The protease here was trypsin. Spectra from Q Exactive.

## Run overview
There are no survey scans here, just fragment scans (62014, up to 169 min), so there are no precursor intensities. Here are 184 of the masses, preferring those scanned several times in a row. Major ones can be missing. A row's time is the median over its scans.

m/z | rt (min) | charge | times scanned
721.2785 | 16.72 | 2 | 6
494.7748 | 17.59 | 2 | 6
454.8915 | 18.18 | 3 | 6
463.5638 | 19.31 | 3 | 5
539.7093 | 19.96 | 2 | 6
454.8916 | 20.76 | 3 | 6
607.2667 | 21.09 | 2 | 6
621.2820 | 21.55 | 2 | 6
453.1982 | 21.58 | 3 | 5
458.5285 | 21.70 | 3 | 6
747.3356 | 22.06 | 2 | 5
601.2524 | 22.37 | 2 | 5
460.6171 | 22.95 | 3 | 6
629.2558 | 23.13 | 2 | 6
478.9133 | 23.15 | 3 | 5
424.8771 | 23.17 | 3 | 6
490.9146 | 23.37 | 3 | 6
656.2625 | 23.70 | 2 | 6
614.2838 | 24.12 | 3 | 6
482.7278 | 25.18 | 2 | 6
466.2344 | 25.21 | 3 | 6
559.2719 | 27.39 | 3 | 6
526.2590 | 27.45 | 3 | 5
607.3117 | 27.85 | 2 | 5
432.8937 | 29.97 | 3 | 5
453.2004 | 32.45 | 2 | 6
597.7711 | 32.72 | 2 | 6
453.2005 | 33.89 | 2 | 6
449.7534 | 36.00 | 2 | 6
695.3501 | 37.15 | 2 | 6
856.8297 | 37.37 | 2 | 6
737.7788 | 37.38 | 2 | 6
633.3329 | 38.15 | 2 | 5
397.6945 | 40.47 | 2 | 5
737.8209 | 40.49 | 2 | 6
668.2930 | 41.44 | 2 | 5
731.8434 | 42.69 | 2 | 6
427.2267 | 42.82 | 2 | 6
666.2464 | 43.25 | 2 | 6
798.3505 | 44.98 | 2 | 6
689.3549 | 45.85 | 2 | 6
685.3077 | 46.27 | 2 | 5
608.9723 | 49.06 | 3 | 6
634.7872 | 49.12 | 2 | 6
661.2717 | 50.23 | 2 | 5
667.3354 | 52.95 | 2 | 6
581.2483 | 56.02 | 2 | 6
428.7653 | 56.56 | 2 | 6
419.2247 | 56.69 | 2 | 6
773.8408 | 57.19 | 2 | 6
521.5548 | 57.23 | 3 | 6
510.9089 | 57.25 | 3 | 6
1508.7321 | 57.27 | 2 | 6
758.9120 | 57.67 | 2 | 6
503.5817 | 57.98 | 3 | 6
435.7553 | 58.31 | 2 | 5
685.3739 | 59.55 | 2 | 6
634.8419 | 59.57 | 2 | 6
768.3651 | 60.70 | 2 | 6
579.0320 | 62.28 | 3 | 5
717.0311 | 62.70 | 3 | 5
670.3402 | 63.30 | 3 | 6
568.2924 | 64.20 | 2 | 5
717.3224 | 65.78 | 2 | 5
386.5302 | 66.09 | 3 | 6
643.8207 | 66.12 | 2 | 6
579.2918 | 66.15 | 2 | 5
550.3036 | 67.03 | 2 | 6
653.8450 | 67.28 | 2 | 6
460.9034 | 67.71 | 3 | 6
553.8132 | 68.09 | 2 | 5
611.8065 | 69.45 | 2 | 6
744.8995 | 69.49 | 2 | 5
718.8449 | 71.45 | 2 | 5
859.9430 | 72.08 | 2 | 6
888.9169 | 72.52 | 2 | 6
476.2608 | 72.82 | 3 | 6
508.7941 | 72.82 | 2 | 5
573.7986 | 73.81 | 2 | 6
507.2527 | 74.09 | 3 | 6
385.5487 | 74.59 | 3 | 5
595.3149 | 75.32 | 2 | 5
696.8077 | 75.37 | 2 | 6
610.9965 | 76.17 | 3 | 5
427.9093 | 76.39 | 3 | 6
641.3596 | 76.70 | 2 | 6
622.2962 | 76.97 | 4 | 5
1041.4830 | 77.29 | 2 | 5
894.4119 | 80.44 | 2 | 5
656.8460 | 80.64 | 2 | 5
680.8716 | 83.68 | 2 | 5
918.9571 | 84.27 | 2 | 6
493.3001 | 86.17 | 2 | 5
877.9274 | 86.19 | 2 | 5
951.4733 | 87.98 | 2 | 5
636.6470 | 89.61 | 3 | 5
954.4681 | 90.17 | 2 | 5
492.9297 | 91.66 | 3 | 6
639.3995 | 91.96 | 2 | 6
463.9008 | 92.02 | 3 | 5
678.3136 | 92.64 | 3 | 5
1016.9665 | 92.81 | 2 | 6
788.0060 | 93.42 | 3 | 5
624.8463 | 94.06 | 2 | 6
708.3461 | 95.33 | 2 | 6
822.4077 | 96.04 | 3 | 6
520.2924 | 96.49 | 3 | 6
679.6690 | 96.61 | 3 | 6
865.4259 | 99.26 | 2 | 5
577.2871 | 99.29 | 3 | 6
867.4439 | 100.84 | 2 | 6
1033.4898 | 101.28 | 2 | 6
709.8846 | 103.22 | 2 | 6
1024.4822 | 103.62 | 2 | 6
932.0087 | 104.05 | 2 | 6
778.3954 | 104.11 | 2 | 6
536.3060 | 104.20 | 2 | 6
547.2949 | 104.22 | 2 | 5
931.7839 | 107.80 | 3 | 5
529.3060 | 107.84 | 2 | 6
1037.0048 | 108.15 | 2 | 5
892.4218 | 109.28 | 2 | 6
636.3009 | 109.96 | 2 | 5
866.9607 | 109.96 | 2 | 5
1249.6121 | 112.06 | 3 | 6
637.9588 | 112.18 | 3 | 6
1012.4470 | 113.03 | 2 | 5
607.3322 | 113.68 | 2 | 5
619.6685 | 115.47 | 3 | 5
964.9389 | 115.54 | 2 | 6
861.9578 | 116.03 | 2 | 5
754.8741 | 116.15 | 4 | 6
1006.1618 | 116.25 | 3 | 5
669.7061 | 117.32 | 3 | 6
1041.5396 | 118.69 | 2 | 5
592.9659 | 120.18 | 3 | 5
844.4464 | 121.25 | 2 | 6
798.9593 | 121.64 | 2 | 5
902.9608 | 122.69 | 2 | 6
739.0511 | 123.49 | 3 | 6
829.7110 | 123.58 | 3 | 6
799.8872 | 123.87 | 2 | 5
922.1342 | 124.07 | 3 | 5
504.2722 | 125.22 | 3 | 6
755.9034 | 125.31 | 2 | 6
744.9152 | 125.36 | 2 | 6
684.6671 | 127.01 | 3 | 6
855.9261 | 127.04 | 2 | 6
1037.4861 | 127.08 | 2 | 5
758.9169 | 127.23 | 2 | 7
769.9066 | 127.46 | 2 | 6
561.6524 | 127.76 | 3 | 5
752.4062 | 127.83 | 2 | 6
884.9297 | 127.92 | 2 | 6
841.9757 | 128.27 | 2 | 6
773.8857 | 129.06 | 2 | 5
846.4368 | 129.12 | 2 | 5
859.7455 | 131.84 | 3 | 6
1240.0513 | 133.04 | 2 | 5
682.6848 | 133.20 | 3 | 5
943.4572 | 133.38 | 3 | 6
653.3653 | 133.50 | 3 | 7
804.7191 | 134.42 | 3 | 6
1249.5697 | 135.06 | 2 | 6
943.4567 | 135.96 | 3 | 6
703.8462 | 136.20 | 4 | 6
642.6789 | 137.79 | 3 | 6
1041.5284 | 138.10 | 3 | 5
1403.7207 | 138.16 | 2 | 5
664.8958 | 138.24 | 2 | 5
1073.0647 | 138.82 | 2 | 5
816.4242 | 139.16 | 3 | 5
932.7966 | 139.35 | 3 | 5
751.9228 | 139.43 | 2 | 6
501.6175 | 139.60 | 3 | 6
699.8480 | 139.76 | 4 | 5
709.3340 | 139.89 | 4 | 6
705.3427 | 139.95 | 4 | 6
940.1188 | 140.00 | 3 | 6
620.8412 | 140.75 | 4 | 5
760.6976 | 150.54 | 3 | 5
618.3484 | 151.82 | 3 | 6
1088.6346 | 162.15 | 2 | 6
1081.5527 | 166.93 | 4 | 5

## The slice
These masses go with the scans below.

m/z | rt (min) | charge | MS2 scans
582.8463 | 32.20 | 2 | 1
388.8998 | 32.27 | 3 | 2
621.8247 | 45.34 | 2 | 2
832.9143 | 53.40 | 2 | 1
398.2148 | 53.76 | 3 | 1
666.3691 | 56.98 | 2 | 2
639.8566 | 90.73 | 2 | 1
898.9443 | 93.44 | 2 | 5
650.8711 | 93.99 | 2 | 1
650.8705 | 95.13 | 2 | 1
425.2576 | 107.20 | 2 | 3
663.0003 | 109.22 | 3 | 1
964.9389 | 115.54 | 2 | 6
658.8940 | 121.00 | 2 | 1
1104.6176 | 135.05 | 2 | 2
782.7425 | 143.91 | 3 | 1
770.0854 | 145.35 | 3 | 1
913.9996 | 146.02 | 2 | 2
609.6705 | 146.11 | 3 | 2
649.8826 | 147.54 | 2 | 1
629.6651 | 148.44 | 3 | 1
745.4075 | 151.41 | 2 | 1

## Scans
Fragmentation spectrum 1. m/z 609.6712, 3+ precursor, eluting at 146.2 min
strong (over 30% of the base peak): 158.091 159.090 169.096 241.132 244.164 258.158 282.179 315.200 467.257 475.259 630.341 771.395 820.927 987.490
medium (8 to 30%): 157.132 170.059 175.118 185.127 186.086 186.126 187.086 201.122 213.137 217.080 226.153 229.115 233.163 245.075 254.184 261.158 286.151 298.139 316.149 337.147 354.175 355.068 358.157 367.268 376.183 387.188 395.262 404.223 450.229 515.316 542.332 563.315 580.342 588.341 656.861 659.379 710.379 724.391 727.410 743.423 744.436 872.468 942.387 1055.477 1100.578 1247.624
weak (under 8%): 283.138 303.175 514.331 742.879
Peptide call: unidentified

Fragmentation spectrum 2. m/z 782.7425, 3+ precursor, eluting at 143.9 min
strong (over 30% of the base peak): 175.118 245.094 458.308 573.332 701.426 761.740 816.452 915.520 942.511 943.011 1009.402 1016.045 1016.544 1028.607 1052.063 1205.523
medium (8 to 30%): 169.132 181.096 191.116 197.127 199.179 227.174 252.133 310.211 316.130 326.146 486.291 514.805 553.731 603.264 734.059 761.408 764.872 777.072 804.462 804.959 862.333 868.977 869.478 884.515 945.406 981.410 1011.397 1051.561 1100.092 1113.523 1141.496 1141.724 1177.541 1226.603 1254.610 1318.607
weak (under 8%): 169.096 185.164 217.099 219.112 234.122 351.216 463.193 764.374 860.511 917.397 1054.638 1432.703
Peptide call: M(+15.99)PAFFETFPVILVDKDGIIR, carrying a sodium ion in place of a proton (+21.982 Da) at an undetermined site (90%)
What each peak is:
169.096: internal PA
169.132: internal PV-CO
175.118: y1
181.096: b2-CH4SO
191.116: internal AF-CO
197.127: internal PV
199.179: internal IL-CO
217.099: a2
219.112: internal AF
227.174: internal IL
245.094: b2
252.133: b3-CH4SO
310.211: internal PVI
316.130: b3
351.216: y6^2
458.308: y4
463.193: b4
514.805: y9^2
573.332: y5
701.426: y6
761.408: precursor-CH4SO^3
761.740: precursor-CH4SO^3 13C
816.452: y7
862.333: b7
868.977: y15^2
869.478: y15^2 13C
915.520: y8
942.511: y16^2
943.011: y16^2 13C
945.406: b8-CH4SO
981.410: a8
1009.402: b8
1016.045: y17^2
1016.544: y17^2 13C
1028.607: y9
1051.561: y18^2
1052.063: y18^2 13C
1100.092: y19^2
1205.523: b10
1254.610: b11-CH4SO
1318.607: b11

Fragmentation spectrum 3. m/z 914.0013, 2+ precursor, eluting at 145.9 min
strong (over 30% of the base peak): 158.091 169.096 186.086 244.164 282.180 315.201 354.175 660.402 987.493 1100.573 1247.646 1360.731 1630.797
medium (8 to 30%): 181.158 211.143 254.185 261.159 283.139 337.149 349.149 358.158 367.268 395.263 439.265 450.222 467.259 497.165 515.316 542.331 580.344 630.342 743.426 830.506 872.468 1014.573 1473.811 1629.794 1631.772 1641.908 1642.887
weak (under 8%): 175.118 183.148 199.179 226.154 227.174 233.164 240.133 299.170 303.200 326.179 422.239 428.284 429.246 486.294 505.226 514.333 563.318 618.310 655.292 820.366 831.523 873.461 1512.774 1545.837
Peptide call: no peptide assigned

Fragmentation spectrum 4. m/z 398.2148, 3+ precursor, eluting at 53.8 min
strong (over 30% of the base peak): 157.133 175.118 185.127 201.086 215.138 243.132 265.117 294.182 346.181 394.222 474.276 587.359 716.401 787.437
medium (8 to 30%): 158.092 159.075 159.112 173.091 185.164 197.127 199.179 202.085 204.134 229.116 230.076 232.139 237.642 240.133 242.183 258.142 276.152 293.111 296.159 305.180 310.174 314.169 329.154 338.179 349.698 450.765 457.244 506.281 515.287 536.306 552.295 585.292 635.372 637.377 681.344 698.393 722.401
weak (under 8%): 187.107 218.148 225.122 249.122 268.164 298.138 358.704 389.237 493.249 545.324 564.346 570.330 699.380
Peptide call: YELAELKNGR (99%)
What each peak is:
157.133: internal LA-CO
158.092: y1-NH3
173.091: internal AE-CO
175.118: y1
185.127: internal LA
201.086: internal AE
215.138: internal EL-CO
225.122: internal EL-H2O
232.139: y2
237.642: y4^2
242.183: internal LK
243.132: internal EL
265.117: a2
293.111: b2
294.182: y5^2
296.159: internal ELA-H2O
314.169: internal ELA
329.154: y3-NH3
346.181: y3
349.698: y6-H2O^2
358.704: y6^2
394.222: y7^2
450.765: y8^2
457.244: y4-NH3
474.276: y4
506.281: y9-H2O^2
515.287: y9^2
570.330: y5-NH3
587.359: y5
698.393: y6-H2O
699.380: y6-NH3
716.401: y6
787.437: y7

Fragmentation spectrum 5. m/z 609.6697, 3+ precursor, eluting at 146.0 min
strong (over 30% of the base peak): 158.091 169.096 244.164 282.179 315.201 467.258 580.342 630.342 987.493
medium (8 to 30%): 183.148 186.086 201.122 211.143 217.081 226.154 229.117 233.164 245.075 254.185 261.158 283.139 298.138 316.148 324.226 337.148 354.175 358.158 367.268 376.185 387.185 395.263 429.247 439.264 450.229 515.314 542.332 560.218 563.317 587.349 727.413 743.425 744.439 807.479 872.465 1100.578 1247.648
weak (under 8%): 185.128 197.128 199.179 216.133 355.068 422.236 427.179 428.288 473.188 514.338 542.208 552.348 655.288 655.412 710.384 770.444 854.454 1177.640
Peptide call: no peptide assigned

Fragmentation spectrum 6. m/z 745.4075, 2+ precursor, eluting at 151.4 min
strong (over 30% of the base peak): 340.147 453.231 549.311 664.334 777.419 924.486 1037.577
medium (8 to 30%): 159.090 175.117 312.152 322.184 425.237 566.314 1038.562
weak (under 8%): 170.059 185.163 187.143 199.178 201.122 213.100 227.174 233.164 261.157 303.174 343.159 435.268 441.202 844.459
Peptide call: (-17.03)-QEVLLFIDNIFR (99%)
What each peak is:
175.117: y1
199.178: internal LL-CO
227.174: internal LL
233.164: internal LF-CO
261.157: internal LF
312.152: a3
322.184: y2
340.147: b3
343.159: internal IDN
425.237: a4
435.268: y3
453.231: b4
549.311: y4
566.314: b5
664.334: y5
777.419: y6
924.486: y7
1037.577: y8

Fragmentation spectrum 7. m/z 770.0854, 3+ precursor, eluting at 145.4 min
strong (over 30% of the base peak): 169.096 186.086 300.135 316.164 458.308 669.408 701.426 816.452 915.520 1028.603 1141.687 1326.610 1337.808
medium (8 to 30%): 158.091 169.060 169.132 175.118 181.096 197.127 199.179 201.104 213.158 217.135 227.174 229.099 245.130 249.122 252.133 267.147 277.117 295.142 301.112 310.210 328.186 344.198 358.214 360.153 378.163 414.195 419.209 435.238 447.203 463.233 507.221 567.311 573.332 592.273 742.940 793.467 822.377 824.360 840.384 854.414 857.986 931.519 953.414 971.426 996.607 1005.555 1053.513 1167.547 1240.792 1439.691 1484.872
Compared with scan 2, this peptide measures about 37.97 Da lighter. The peaks in common include scan 2's y1, y4, y5, y6, y7, y8 and y9. Shifted by that mass: scan 2's b7 to 824.360, b8 to 971.426, b10 to 1167.547.
Peptide call: MPAFFETFPVILVDKDGIIR (99%)
What each peak is:
158.091: y1-NH3
169.096: internal PA
169.132: internal PV-CO
175.118: y1
197.127: internal PV
199.179: internal IL-CO
201.104: a2
213.158: internal VI
227.174: internal IL
229.099: b2
249.122: internal TF
267.147: internal FF-CO
277.117: internal FE
295.142: internal FF
300.135: b3
310.210: internal PVI
316.164: internal PAF
328.186: internal LVD
344.198: internal FPV
360.153: internal FET-H2O
378.163: internal FET
419.209: a4
447.203: b4
458.308: y4
463.233: internal PAFF
573.332: y5
592.273: internal PAFFE
669.408: y12^2
701.426: y6
742.940: y13^2
793.467: y14^2
816.452: y7
824.360: b7
857.986: y15^2
915.520: y8
931.519: y16^2
953.414: b8-H2O
971.426: b8
1028.603: y9
1141.687: y10
1167.547: b10
1337.808: y12
1484.872: y13

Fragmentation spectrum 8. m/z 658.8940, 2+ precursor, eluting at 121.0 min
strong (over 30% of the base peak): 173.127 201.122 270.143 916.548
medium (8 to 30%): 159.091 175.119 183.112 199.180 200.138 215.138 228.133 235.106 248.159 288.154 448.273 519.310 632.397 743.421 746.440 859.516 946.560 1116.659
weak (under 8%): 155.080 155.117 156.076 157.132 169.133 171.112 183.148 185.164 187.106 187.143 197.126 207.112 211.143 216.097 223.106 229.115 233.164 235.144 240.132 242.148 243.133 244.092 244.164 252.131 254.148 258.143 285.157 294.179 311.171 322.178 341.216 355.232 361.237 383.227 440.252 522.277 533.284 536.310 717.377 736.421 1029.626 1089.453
Peptide call: SLSLGLNLASITK (99%)
What each peak is:
171.112: internal LG
173.127: a2
183.112: b2-H2O
187.143: internal IT-CO
197.126: internal IT-H2O
200.138: internal LN-CO
201.122: b2
215.138: internal IT
228.133: internal LN
240.132: internal SLG-H2O
248.159: y2
258.143: internal SLG
270.143: b3-H2O
285.157: internal GLN
288.154: b3
341.216: internal LNL
383.227: b4-H2O
440.252: b5-H2O
448.273: y4
519.310: y5
632.397: y6
746.440: y7
859.516: y8
916.548: y9
1029.626: y10
1116.659: y11

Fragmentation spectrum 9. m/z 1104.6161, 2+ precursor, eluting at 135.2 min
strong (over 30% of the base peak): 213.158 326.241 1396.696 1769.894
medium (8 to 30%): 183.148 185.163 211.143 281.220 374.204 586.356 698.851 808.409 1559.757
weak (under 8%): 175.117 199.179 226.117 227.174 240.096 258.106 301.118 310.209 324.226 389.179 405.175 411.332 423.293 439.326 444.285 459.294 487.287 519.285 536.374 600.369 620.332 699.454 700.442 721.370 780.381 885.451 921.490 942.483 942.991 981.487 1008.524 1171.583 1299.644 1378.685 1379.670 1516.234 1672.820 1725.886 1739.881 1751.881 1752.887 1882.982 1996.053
Peptide call: LVIIPLYPQYSISTTGSSIR (99%)
What each peak is:
175.117: y1
183.148: internal IP-CO
185.163: a2
199.179: internal II-CO
211.143: internal IP
213.158: b2
226.117: internal PQ
227.174: internal II
324.226: internal IIP
326.241: b3
374.204: internal PLY
389.179: internal YPQ
411.332: a4
423.293: internal VIIP
439.326: b4
487.287: internal IPLY
519.285: y5
536.374: b5
620.332: y6
698.851: y13^2
780.381: y14^2
808.409: y8
885.451: y16^2
921.490: y9
1008.524: y10
1171.583: y11
1299.644: y12
1378.685: y13-H2O
1379.670: y13-NH3
1396.696: y13
1559.757: y14
1751.881: y16-H2O
1752.887: y16-H2O 13C
1769.894: y16
1882.982: y17
1996.053: y18

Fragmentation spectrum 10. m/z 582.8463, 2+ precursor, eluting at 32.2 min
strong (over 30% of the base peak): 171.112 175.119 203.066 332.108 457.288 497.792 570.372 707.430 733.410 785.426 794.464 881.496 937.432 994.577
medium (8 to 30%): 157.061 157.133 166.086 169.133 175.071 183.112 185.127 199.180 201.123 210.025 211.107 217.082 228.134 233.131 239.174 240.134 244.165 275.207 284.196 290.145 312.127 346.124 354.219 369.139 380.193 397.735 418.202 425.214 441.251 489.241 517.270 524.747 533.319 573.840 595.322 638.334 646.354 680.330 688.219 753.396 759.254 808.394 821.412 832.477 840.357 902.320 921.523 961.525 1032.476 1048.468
Peptide call: VAISSHLGRPK (99%)
What each peak is:
157.061: internal SS-H2O
157.133: internal AI-CO
171.112: b2
175.071: internal SS
183.112: internal IS-H2O
185.127: internal AI
201.123: internal IS
244.165: y2
284.196: b3
312.127: internal SSH
354.219: y6^2
397.735: y7^2
425.214: internal ISSH
441.251: y8^2
457.288: y4
497.792: y9^2
570.372: y5
573.840: precursor-H2O^2
595.322: b6
707.430: y6
794.464: y7
881.496: y8
921.523: b9
994.577: y9

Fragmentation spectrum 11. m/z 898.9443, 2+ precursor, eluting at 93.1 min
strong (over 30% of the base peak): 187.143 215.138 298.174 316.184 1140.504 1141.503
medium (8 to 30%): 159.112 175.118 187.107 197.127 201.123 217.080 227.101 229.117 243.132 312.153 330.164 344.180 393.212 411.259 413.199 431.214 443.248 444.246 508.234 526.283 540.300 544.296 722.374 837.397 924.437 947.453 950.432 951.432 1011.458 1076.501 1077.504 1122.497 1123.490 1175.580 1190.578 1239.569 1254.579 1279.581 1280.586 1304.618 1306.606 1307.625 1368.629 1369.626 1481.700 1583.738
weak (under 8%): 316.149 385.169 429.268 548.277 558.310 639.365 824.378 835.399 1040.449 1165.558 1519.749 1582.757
Peptide call: TITLEVESSDTIDM(+15.99)VK (99%)
What each peak is:
187.143: a2
197.127: b2-H2O
201.123: internal EV-CO
215.138: b2
217.080: internal ES
229.117: internal EV
243.132: internal LE
298.174: b3-H2O
312.153: internal DTI-H2O
316.149: internal VES
316.184: b3
330.164: internal DTI
344.180: internal TLE
393.212: y3
411.259: b4-H2O
429.268: b4
443.248: internal TLEV
508.234: y4
540.300: b5-H2O
558.310: b5
639.365: b6-H2O
722.374: y6
837.397: y7
924.437: y8
1011.458: y9
1076.501: y10-CH4SO
1077.504: y10-CH4SO 13C
1122.497: y10-H2O
1123.490: y10-NH3
1140.504: y10
1239.569: y11
1304.618: y12-CH4SO
1368.629: y12
1369.626: y12 13C
1481.700: y13
1582.757: y14

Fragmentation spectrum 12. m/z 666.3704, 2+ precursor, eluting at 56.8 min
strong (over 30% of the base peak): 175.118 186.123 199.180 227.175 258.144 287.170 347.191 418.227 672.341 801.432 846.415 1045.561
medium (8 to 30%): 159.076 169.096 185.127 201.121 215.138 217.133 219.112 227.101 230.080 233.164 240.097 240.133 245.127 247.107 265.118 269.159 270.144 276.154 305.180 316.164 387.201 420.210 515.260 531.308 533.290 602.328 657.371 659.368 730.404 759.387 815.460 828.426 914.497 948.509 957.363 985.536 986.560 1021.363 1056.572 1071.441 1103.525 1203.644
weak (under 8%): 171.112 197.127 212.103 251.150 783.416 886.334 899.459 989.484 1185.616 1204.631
Peptide call: KGTPFAAQIAAEK (99%)
What each peak is:
159.076: internal GT
169.096: b2-NH3
185.127: internal IA
186.123: b2
217.133: internal PF-CO
219.112: internal FA
245.127: internal PF
258.144: y2-H2O
269.159: b3-H2O
270.144: b3-NH3
276.154: y2
287.170: b3
316.164: internal PFA
347.191: y3
387.201: internal PFAA
418.227: y4
515.260: internal PFAAQ
531.308: y5
602.328: b6
659.368: y6
730.404: y7
783.416: b8-H2O
801.432: b8
914.497: b9
948.509: y9
985.536: b10
1045.561: y10
1056.572: b11
1185.616: b12
1203.644: y12

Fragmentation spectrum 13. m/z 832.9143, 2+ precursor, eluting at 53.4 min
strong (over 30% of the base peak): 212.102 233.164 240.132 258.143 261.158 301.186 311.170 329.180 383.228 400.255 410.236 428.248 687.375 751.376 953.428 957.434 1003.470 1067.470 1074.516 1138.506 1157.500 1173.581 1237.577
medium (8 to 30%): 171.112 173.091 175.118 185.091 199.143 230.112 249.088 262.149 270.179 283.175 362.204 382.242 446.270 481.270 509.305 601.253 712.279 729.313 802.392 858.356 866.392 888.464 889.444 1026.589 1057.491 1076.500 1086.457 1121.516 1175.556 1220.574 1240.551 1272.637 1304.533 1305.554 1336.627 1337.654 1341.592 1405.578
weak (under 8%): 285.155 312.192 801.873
Peptide call: VGTAVVANSDGTMSLSR (99%)
What each peak is:
171.112: internal AV
173.091: internal TA
175.118: y1
199.143: internal VV
212.102: internal GTA-H2O
230.112: internal GTA
240.132: b3-H2O
258.143: b3
262.149: y2
270.179: internal AVV
285.155: internal VAN
301.186: a4
311.170: b4-H2O
329.180: b4
400.255: a5
410.236: b5-H2O
428.248: b5
509.305: b6-H2O
751.376: y7
866.392: y8
953.428: y9
1067.470: y10
1138.506: y11
1237.577: y12

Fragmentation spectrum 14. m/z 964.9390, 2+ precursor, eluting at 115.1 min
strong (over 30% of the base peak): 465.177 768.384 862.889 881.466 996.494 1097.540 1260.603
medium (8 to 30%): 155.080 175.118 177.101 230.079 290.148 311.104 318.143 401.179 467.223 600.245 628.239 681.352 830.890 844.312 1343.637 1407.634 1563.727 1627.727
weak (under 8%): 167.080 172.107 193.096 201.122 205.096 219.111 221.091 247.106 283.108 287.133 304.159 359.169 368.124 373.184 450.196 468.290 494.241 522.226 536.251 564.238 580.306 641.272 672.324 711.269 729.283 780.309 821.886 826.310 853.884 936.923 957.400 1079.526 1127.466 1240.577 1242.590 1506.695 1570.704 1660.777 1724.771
Peptide call: GFPGYM(+31.99)YTDLATIYER (85%); else none of these (15%)
What each peak is:
175.118: y1
177.101: a2
205.096: b2
287.133: y2-NH3
304.159: y2
318.143: internal PGY
359.169: b4
450.196: y3-NH3
467.223: y3
522.226: b5
580.306: y4
681.352: y5
853.884: y14-H2O^2
862.889: y14^2
1407.634: y11
1570.704: y12
1627.727: y13
1724.771: y14

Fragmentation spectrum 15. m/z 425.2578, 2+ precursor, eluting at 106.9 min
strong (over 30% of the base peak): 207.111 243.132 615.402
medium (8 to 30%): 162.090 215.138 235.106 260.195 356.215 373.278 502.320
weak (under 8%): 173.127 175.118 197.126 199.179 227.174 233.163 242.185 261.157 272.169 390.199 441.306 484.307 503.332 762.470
Peptide call: SFIEILK (30%); else SFLELLK (30%); else SFLEIIK (30%)
What each peak is (first sequence):
199.179: internal IL-CO
207.111: a2
215.138: internal IE-CO
227.174: internal IL
233.163: internal FI-CO
235.106: b2
242.185: y2-H2O
243.132: internal IE
260.195: y2
261.157: internal FI
356.215: internal IEI
373.278: y3
390.199: internal FIE
484.307: y4-H2O
502.320: y4
615.402: y5
762.470: y6

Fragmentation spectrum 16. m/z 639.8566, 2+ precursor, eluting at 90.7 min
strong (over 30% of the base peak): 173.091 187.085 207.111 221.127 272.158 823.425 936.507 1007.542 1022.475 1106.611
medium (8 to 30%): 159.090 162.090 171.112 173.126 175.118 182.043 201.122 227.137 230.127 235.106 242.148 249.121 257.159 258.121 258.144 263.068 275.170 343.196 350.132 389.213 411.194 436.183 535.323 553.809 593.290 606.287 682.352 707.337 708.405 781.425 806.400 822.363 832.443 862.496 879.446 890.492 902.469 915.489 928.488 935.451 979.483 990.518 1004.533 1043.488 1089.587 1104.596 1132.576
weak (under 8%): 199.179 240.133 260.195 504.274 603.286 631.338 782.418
Peptide call: TAVAIDAIINQK and a sodium ion in place of a proton (+21.982 Da), position not fixed by the fragments (90%)
What each peak is:
173.091: b2
242.148: internal AVA
257.159: y2-H2O
258.144: y2-NH3
272.158: b3
275.170: y2
343.196: b4
389.213: y3
504.274: y9^2
553.809: y10^2
593.290: b6
631.338: precursor-NH3^2
806.400: y7-NH3
823.425: y7
862.496: a9
890.492: b9
936.507: y8
990.518: y9-NH3
1004.533: b10
1007.542: y9
1089.587: y10-NH3
1106.611: y10

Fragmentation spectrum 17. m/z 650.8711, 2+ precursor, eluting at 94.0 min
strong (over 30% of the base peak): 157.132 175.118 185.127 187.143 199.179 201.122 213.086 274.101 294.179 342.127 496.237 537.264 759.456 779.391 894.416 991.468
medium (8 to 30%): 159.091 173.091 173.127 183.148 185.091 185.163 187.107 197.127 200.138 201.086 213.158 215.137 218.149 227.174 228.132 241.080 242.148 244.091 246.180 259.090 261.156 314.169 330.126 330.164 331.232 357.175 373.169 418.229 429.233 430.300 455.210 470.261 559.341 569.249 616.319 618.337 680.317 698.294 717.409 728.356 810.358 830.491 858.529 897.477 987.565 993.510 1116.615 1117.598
Peptide call: LAEEVSLEVIAK (99%)
What each peak is:
157.132: a2
185.127: b2
200.138: y2-H2O
201.122: y2-NH3
218.149: y2
314.169: b3
330.126: internal AEE
330.164: internal SLE
331.232: y3
429.233: internal EVSL
430.300: y4
559.341: y5
759.456: y7
858.529: y8
987.565: y9
1116.615: y10

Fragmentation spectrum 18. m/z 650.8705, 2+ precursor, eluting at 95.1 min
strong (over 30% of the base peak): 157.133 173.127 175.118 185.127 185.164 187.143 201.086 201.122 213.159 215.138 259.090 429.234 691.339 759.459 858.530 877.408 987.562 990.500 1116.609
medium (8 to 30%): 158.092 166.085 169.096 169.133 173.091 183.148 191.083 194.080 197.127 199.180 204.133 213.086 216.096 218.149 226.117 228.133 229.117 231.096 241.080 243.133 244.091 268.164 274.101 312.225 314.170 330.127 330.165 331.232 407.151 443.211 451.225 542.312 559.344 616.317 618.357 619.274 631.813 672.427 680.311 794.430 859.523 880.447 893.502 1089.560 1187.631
Same precursor as scan 17. The peaks in common include scan 17's b3, y2, y3, y5, y7, y8, y9 and y10.
Peptide call: LAEEVSLEVIAK (99%)
What each peak is:
157.133: a2
185.127: b2
201.122: y2-NH3
218.149: y2
314.170: b3
330.127: internal AEE
330.165: internal SLE
331.232: y3
429.234: internal EVSL
443.211: b4
542.312: y5-NH3
559.344: y5
672.427: y6
759.459: y7
858.530: y8
987.562: y9
1116.609: y10

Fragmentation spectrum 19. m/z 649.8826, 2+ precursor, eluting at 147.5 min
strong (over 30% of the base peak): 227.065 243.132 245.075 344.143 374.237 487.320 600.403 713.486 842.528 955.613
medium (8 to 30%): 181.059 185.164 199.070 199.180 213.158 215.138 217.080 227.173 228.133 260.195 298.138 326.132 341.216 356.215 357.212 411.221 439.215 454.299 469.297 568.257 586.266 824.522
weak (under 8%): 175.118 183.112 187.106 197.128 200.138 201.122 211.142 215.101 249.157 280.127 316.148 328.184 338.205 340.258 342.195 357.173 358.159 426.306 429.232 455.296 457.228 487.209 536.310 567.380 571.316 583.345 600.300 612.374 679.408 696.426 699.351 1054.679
Peptide call: EDVLEILLNLK (99%)
What each peak is:
185.164: internal VL-CO
187.106: internal DV-CO
199.180: internal IL-CO
200.138: internal LN-CO
213.158: internal VL
215.101: internal DV
215.138: internal LE-CO
217.080: a2
227.065: b2-H2O
227.173: internal IL
228.133: internal LN
243.132: internal LE
245.075: b2
260.195: y2
316.148: a3
326.132: b3-H2O
328.184: internal DVL
338.205: internal LEI-H2O
340.258: internal ILL
341.216: internal LLN
344.143: b3
356.215: internal LEI
357.212: y3-NH3
374.237: y3
429.232: a4
439.215: b4-H2O
454.299: internal ILLN
457.228: b4
469.297: internal LEIL
487.320: y4
568.257: b5-H2O
586.266: b5
600.403: y5
699.351: b6
713.486: y6
824.522: y7-H2O
842.528: y7
955.613: y8
1054.679: y9

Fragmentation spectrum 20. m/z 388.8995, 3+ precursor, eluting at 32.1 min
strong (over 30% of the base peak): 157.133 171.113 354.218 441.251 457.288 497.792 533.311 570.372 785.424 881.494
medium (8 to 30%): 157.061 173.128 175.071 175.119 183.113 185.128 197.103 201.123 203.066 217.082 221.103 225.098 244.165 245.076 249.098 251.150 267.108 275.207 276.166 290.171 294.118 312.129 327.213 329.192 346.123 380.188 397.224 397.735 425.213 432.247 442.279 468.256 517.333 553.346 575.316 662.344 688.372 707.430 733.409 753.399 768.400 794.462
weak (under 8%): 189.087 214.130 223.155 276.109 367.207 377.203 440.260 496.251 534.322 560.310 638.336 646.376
The same neutral mass as scan 10, at another charge and at about the same time. Recurring here: that scan's y5, y6, y6^2, y7, y7^2, y8, y8^2 and y9^2.
Peptide call: VAISSHLGRPK (99%)
What each peak is:
157.061: internal SS-H2O
157.133: internal AI-CO
171.113: b2
173.128: internal IS-CO
175.071: internal SS
183.113: internal IS-H2O
185.128: internal AI
197.103: internal SH-CO
201.123: internal IS
214.130: internal GR
223.155: internal HL-CO
225.098: internal SH
244.165: y2
251.150: internal HL
294.118: internal SSH-H2O
312.129: internal SSH
327.213: internal LGR
354.218: y6^2
397.735: y7^2
425.213: internal ISSH
432.247: y8-H2O^2
440.260: y4-NH3
441.251: y8^2
457.288: y4
497.792: y9^2
533.311: y10^2
553.346: y5-NH3
570.372: y5
707.430: y6
794.462: y7
881.494: y8

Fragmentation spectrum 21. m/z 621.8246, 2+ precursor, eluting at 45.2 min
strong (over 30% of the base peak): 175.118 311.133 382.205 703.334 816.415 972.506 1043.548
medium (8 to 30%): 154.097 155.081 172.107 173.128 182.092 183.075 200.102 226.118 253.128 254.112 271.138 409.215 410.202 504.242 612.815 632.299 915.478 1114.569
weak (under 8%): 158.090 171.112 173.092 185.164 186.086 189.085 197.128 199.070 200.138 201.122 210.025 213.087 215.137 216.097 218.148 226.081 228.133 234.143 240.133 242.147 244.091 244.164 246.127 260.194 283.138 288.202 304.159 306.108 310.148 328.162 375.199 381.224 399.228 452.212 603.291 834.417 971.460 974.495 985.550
Peptide call: QAAGVIAQEAER (99%)
What each peak is:
158.090: y1-NH3
172.107: a2
175.118: y1
182.092: b2-H2O
183.075: b2-NH3
200.102: b2
228.133: internal AGV
253.128: b3-H2O
254.112: b3-NH3
271.138: b3
304.159: y2
310.148: b4-H2O
311.133: b4-NH3
328.162: b4
375.199: y3
409.215: b5-H2O
410.202: b5-NH3
504.242: y4
612.815: precursor-H2O^2
632.299: y5
703.334: y6
816.415: y7
915.478: y8
972.506: y9
1043.548: y10
1114.569: y11

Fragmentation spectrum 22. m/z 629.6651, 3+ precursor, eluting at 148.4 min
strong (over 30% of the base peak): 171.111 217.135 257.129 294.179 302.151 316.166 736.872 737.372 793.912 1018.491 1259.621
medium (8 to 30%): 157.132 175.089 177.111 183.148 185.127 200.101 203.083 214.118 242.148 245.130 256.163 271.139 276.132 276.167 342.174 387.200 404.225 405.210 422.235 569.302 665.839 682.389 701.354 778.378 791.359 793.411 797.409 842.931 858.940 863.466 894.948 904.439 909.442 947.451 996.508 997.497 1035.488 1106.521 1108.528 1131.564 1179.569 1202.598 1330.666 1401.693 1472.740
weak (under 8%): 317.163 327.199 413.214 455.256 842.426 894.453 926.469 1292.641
Peptide call: VAMLAATGM(+15.99)IVQDLYKF (45%); else none of these (55%)
What each peak is:
171.111: b2
256.163: internal LAA
276.167: y2-H2O
294.179: y2
302.151: b3
316.166: internal AML
665.839: y11^2
701.354: y12^2
736.872: y13^2
737.372: y13^2 13C
793.411: y14^2
793.912: y14^2 13C
858.940: y15^2
894.453: y16^2
894.948: y16^2 13C
1202.598: b12
1330.666: y11
1401.693: y12
1472.740: y13

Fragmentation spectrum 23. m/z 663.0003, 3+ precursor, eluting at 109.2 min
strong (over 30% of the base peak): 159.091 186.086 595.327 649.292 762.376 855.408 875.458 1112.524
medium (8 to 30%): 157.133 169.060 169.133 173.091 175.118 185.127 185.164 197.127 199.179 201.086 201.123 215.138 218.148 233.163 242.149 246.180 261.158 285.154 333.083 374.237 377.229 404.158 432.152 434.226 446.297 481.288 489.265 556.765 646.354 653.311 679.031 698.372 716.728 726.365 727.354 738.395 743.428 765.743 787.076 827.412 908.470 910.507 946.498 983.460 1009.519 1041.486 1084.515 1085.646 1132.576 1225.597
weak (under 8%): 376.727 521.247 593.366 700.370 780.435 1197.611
Peptide call: RPINNMEWALLC(+57.02)DGVAK (99%)
What each peak is:
157.133: internal AL-CO
159.091: imm. W
175.118: b3-H2O^2
185.127: internal AL
201.123: y2-NH3
218.148: y2
333.083: internal C(+57.02)DG
374.237: y4
432.152: internal C(+57.02)DGV
481.288: b4
489.265: y5
521.247: b8^2
556.765: b9^2
595.327: b5
649.292: y6
698.372: a6
726.365: b6
762.376: y7
827.412: a7
855.408: b7
875.458: y8
946.498: y9
1041.486: b8
1112.524: b9
1132.576: y10
1197.611: a10
1225.597: b10

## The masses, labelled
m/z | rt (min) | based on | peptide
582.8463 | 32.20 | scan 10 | VAISSHLGRPK
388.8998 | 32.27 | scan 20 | VAISSHLGRPK
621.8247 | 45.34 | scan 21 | QAAGVIAQEAER
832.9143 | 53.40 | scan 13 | VGTAVVANSDGTMSLSR
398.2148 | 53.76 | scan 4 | YELAELKNGR
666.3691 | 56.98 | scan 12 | KGTPFAAQIAAEK
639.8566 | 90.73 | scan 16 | TAVAIDAIINQK with a sodium ion in place of a proton (+21.982 Da) (unlocalised)
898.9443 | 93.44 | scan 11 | TITLEVESSDTIDM(+15.99)VK
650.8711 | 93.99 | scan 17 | LAEEVSLEVIAK
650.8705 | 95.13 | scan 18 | LAEEVSLEVIAK
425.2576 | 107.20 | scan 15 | SFIEILK (I or L uncertain)
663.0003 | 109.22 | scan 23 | RPINNMEWALLC(+57.02)DGVAK
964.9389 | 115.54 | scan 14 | GFPGYM(+31.99)YTDLATIYER
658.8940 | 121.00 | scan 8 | SLSLGLNLASITK
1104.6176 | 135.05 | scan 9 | LVIIPLYPQYSISTTGSSIR
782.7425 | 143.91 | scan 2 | M(+15.99)PAFFETFPVILVDKDGIIR with a sodium ion in place of a proton (+21.982 Da); the site is not settled
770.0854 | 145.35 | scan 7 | MPAFFETFPVILVDKDGIIR
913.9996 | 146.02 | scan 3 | unknown
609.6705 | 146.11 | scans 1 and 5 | unknown
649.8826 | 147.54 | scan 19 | EDVLEILLNLK
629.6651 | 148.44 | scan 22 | VAMLAATGM(+15.99)IVQDLYKF (only a guess)
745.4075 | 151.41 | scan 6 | (-17.03)-QEVLLFIDNIFR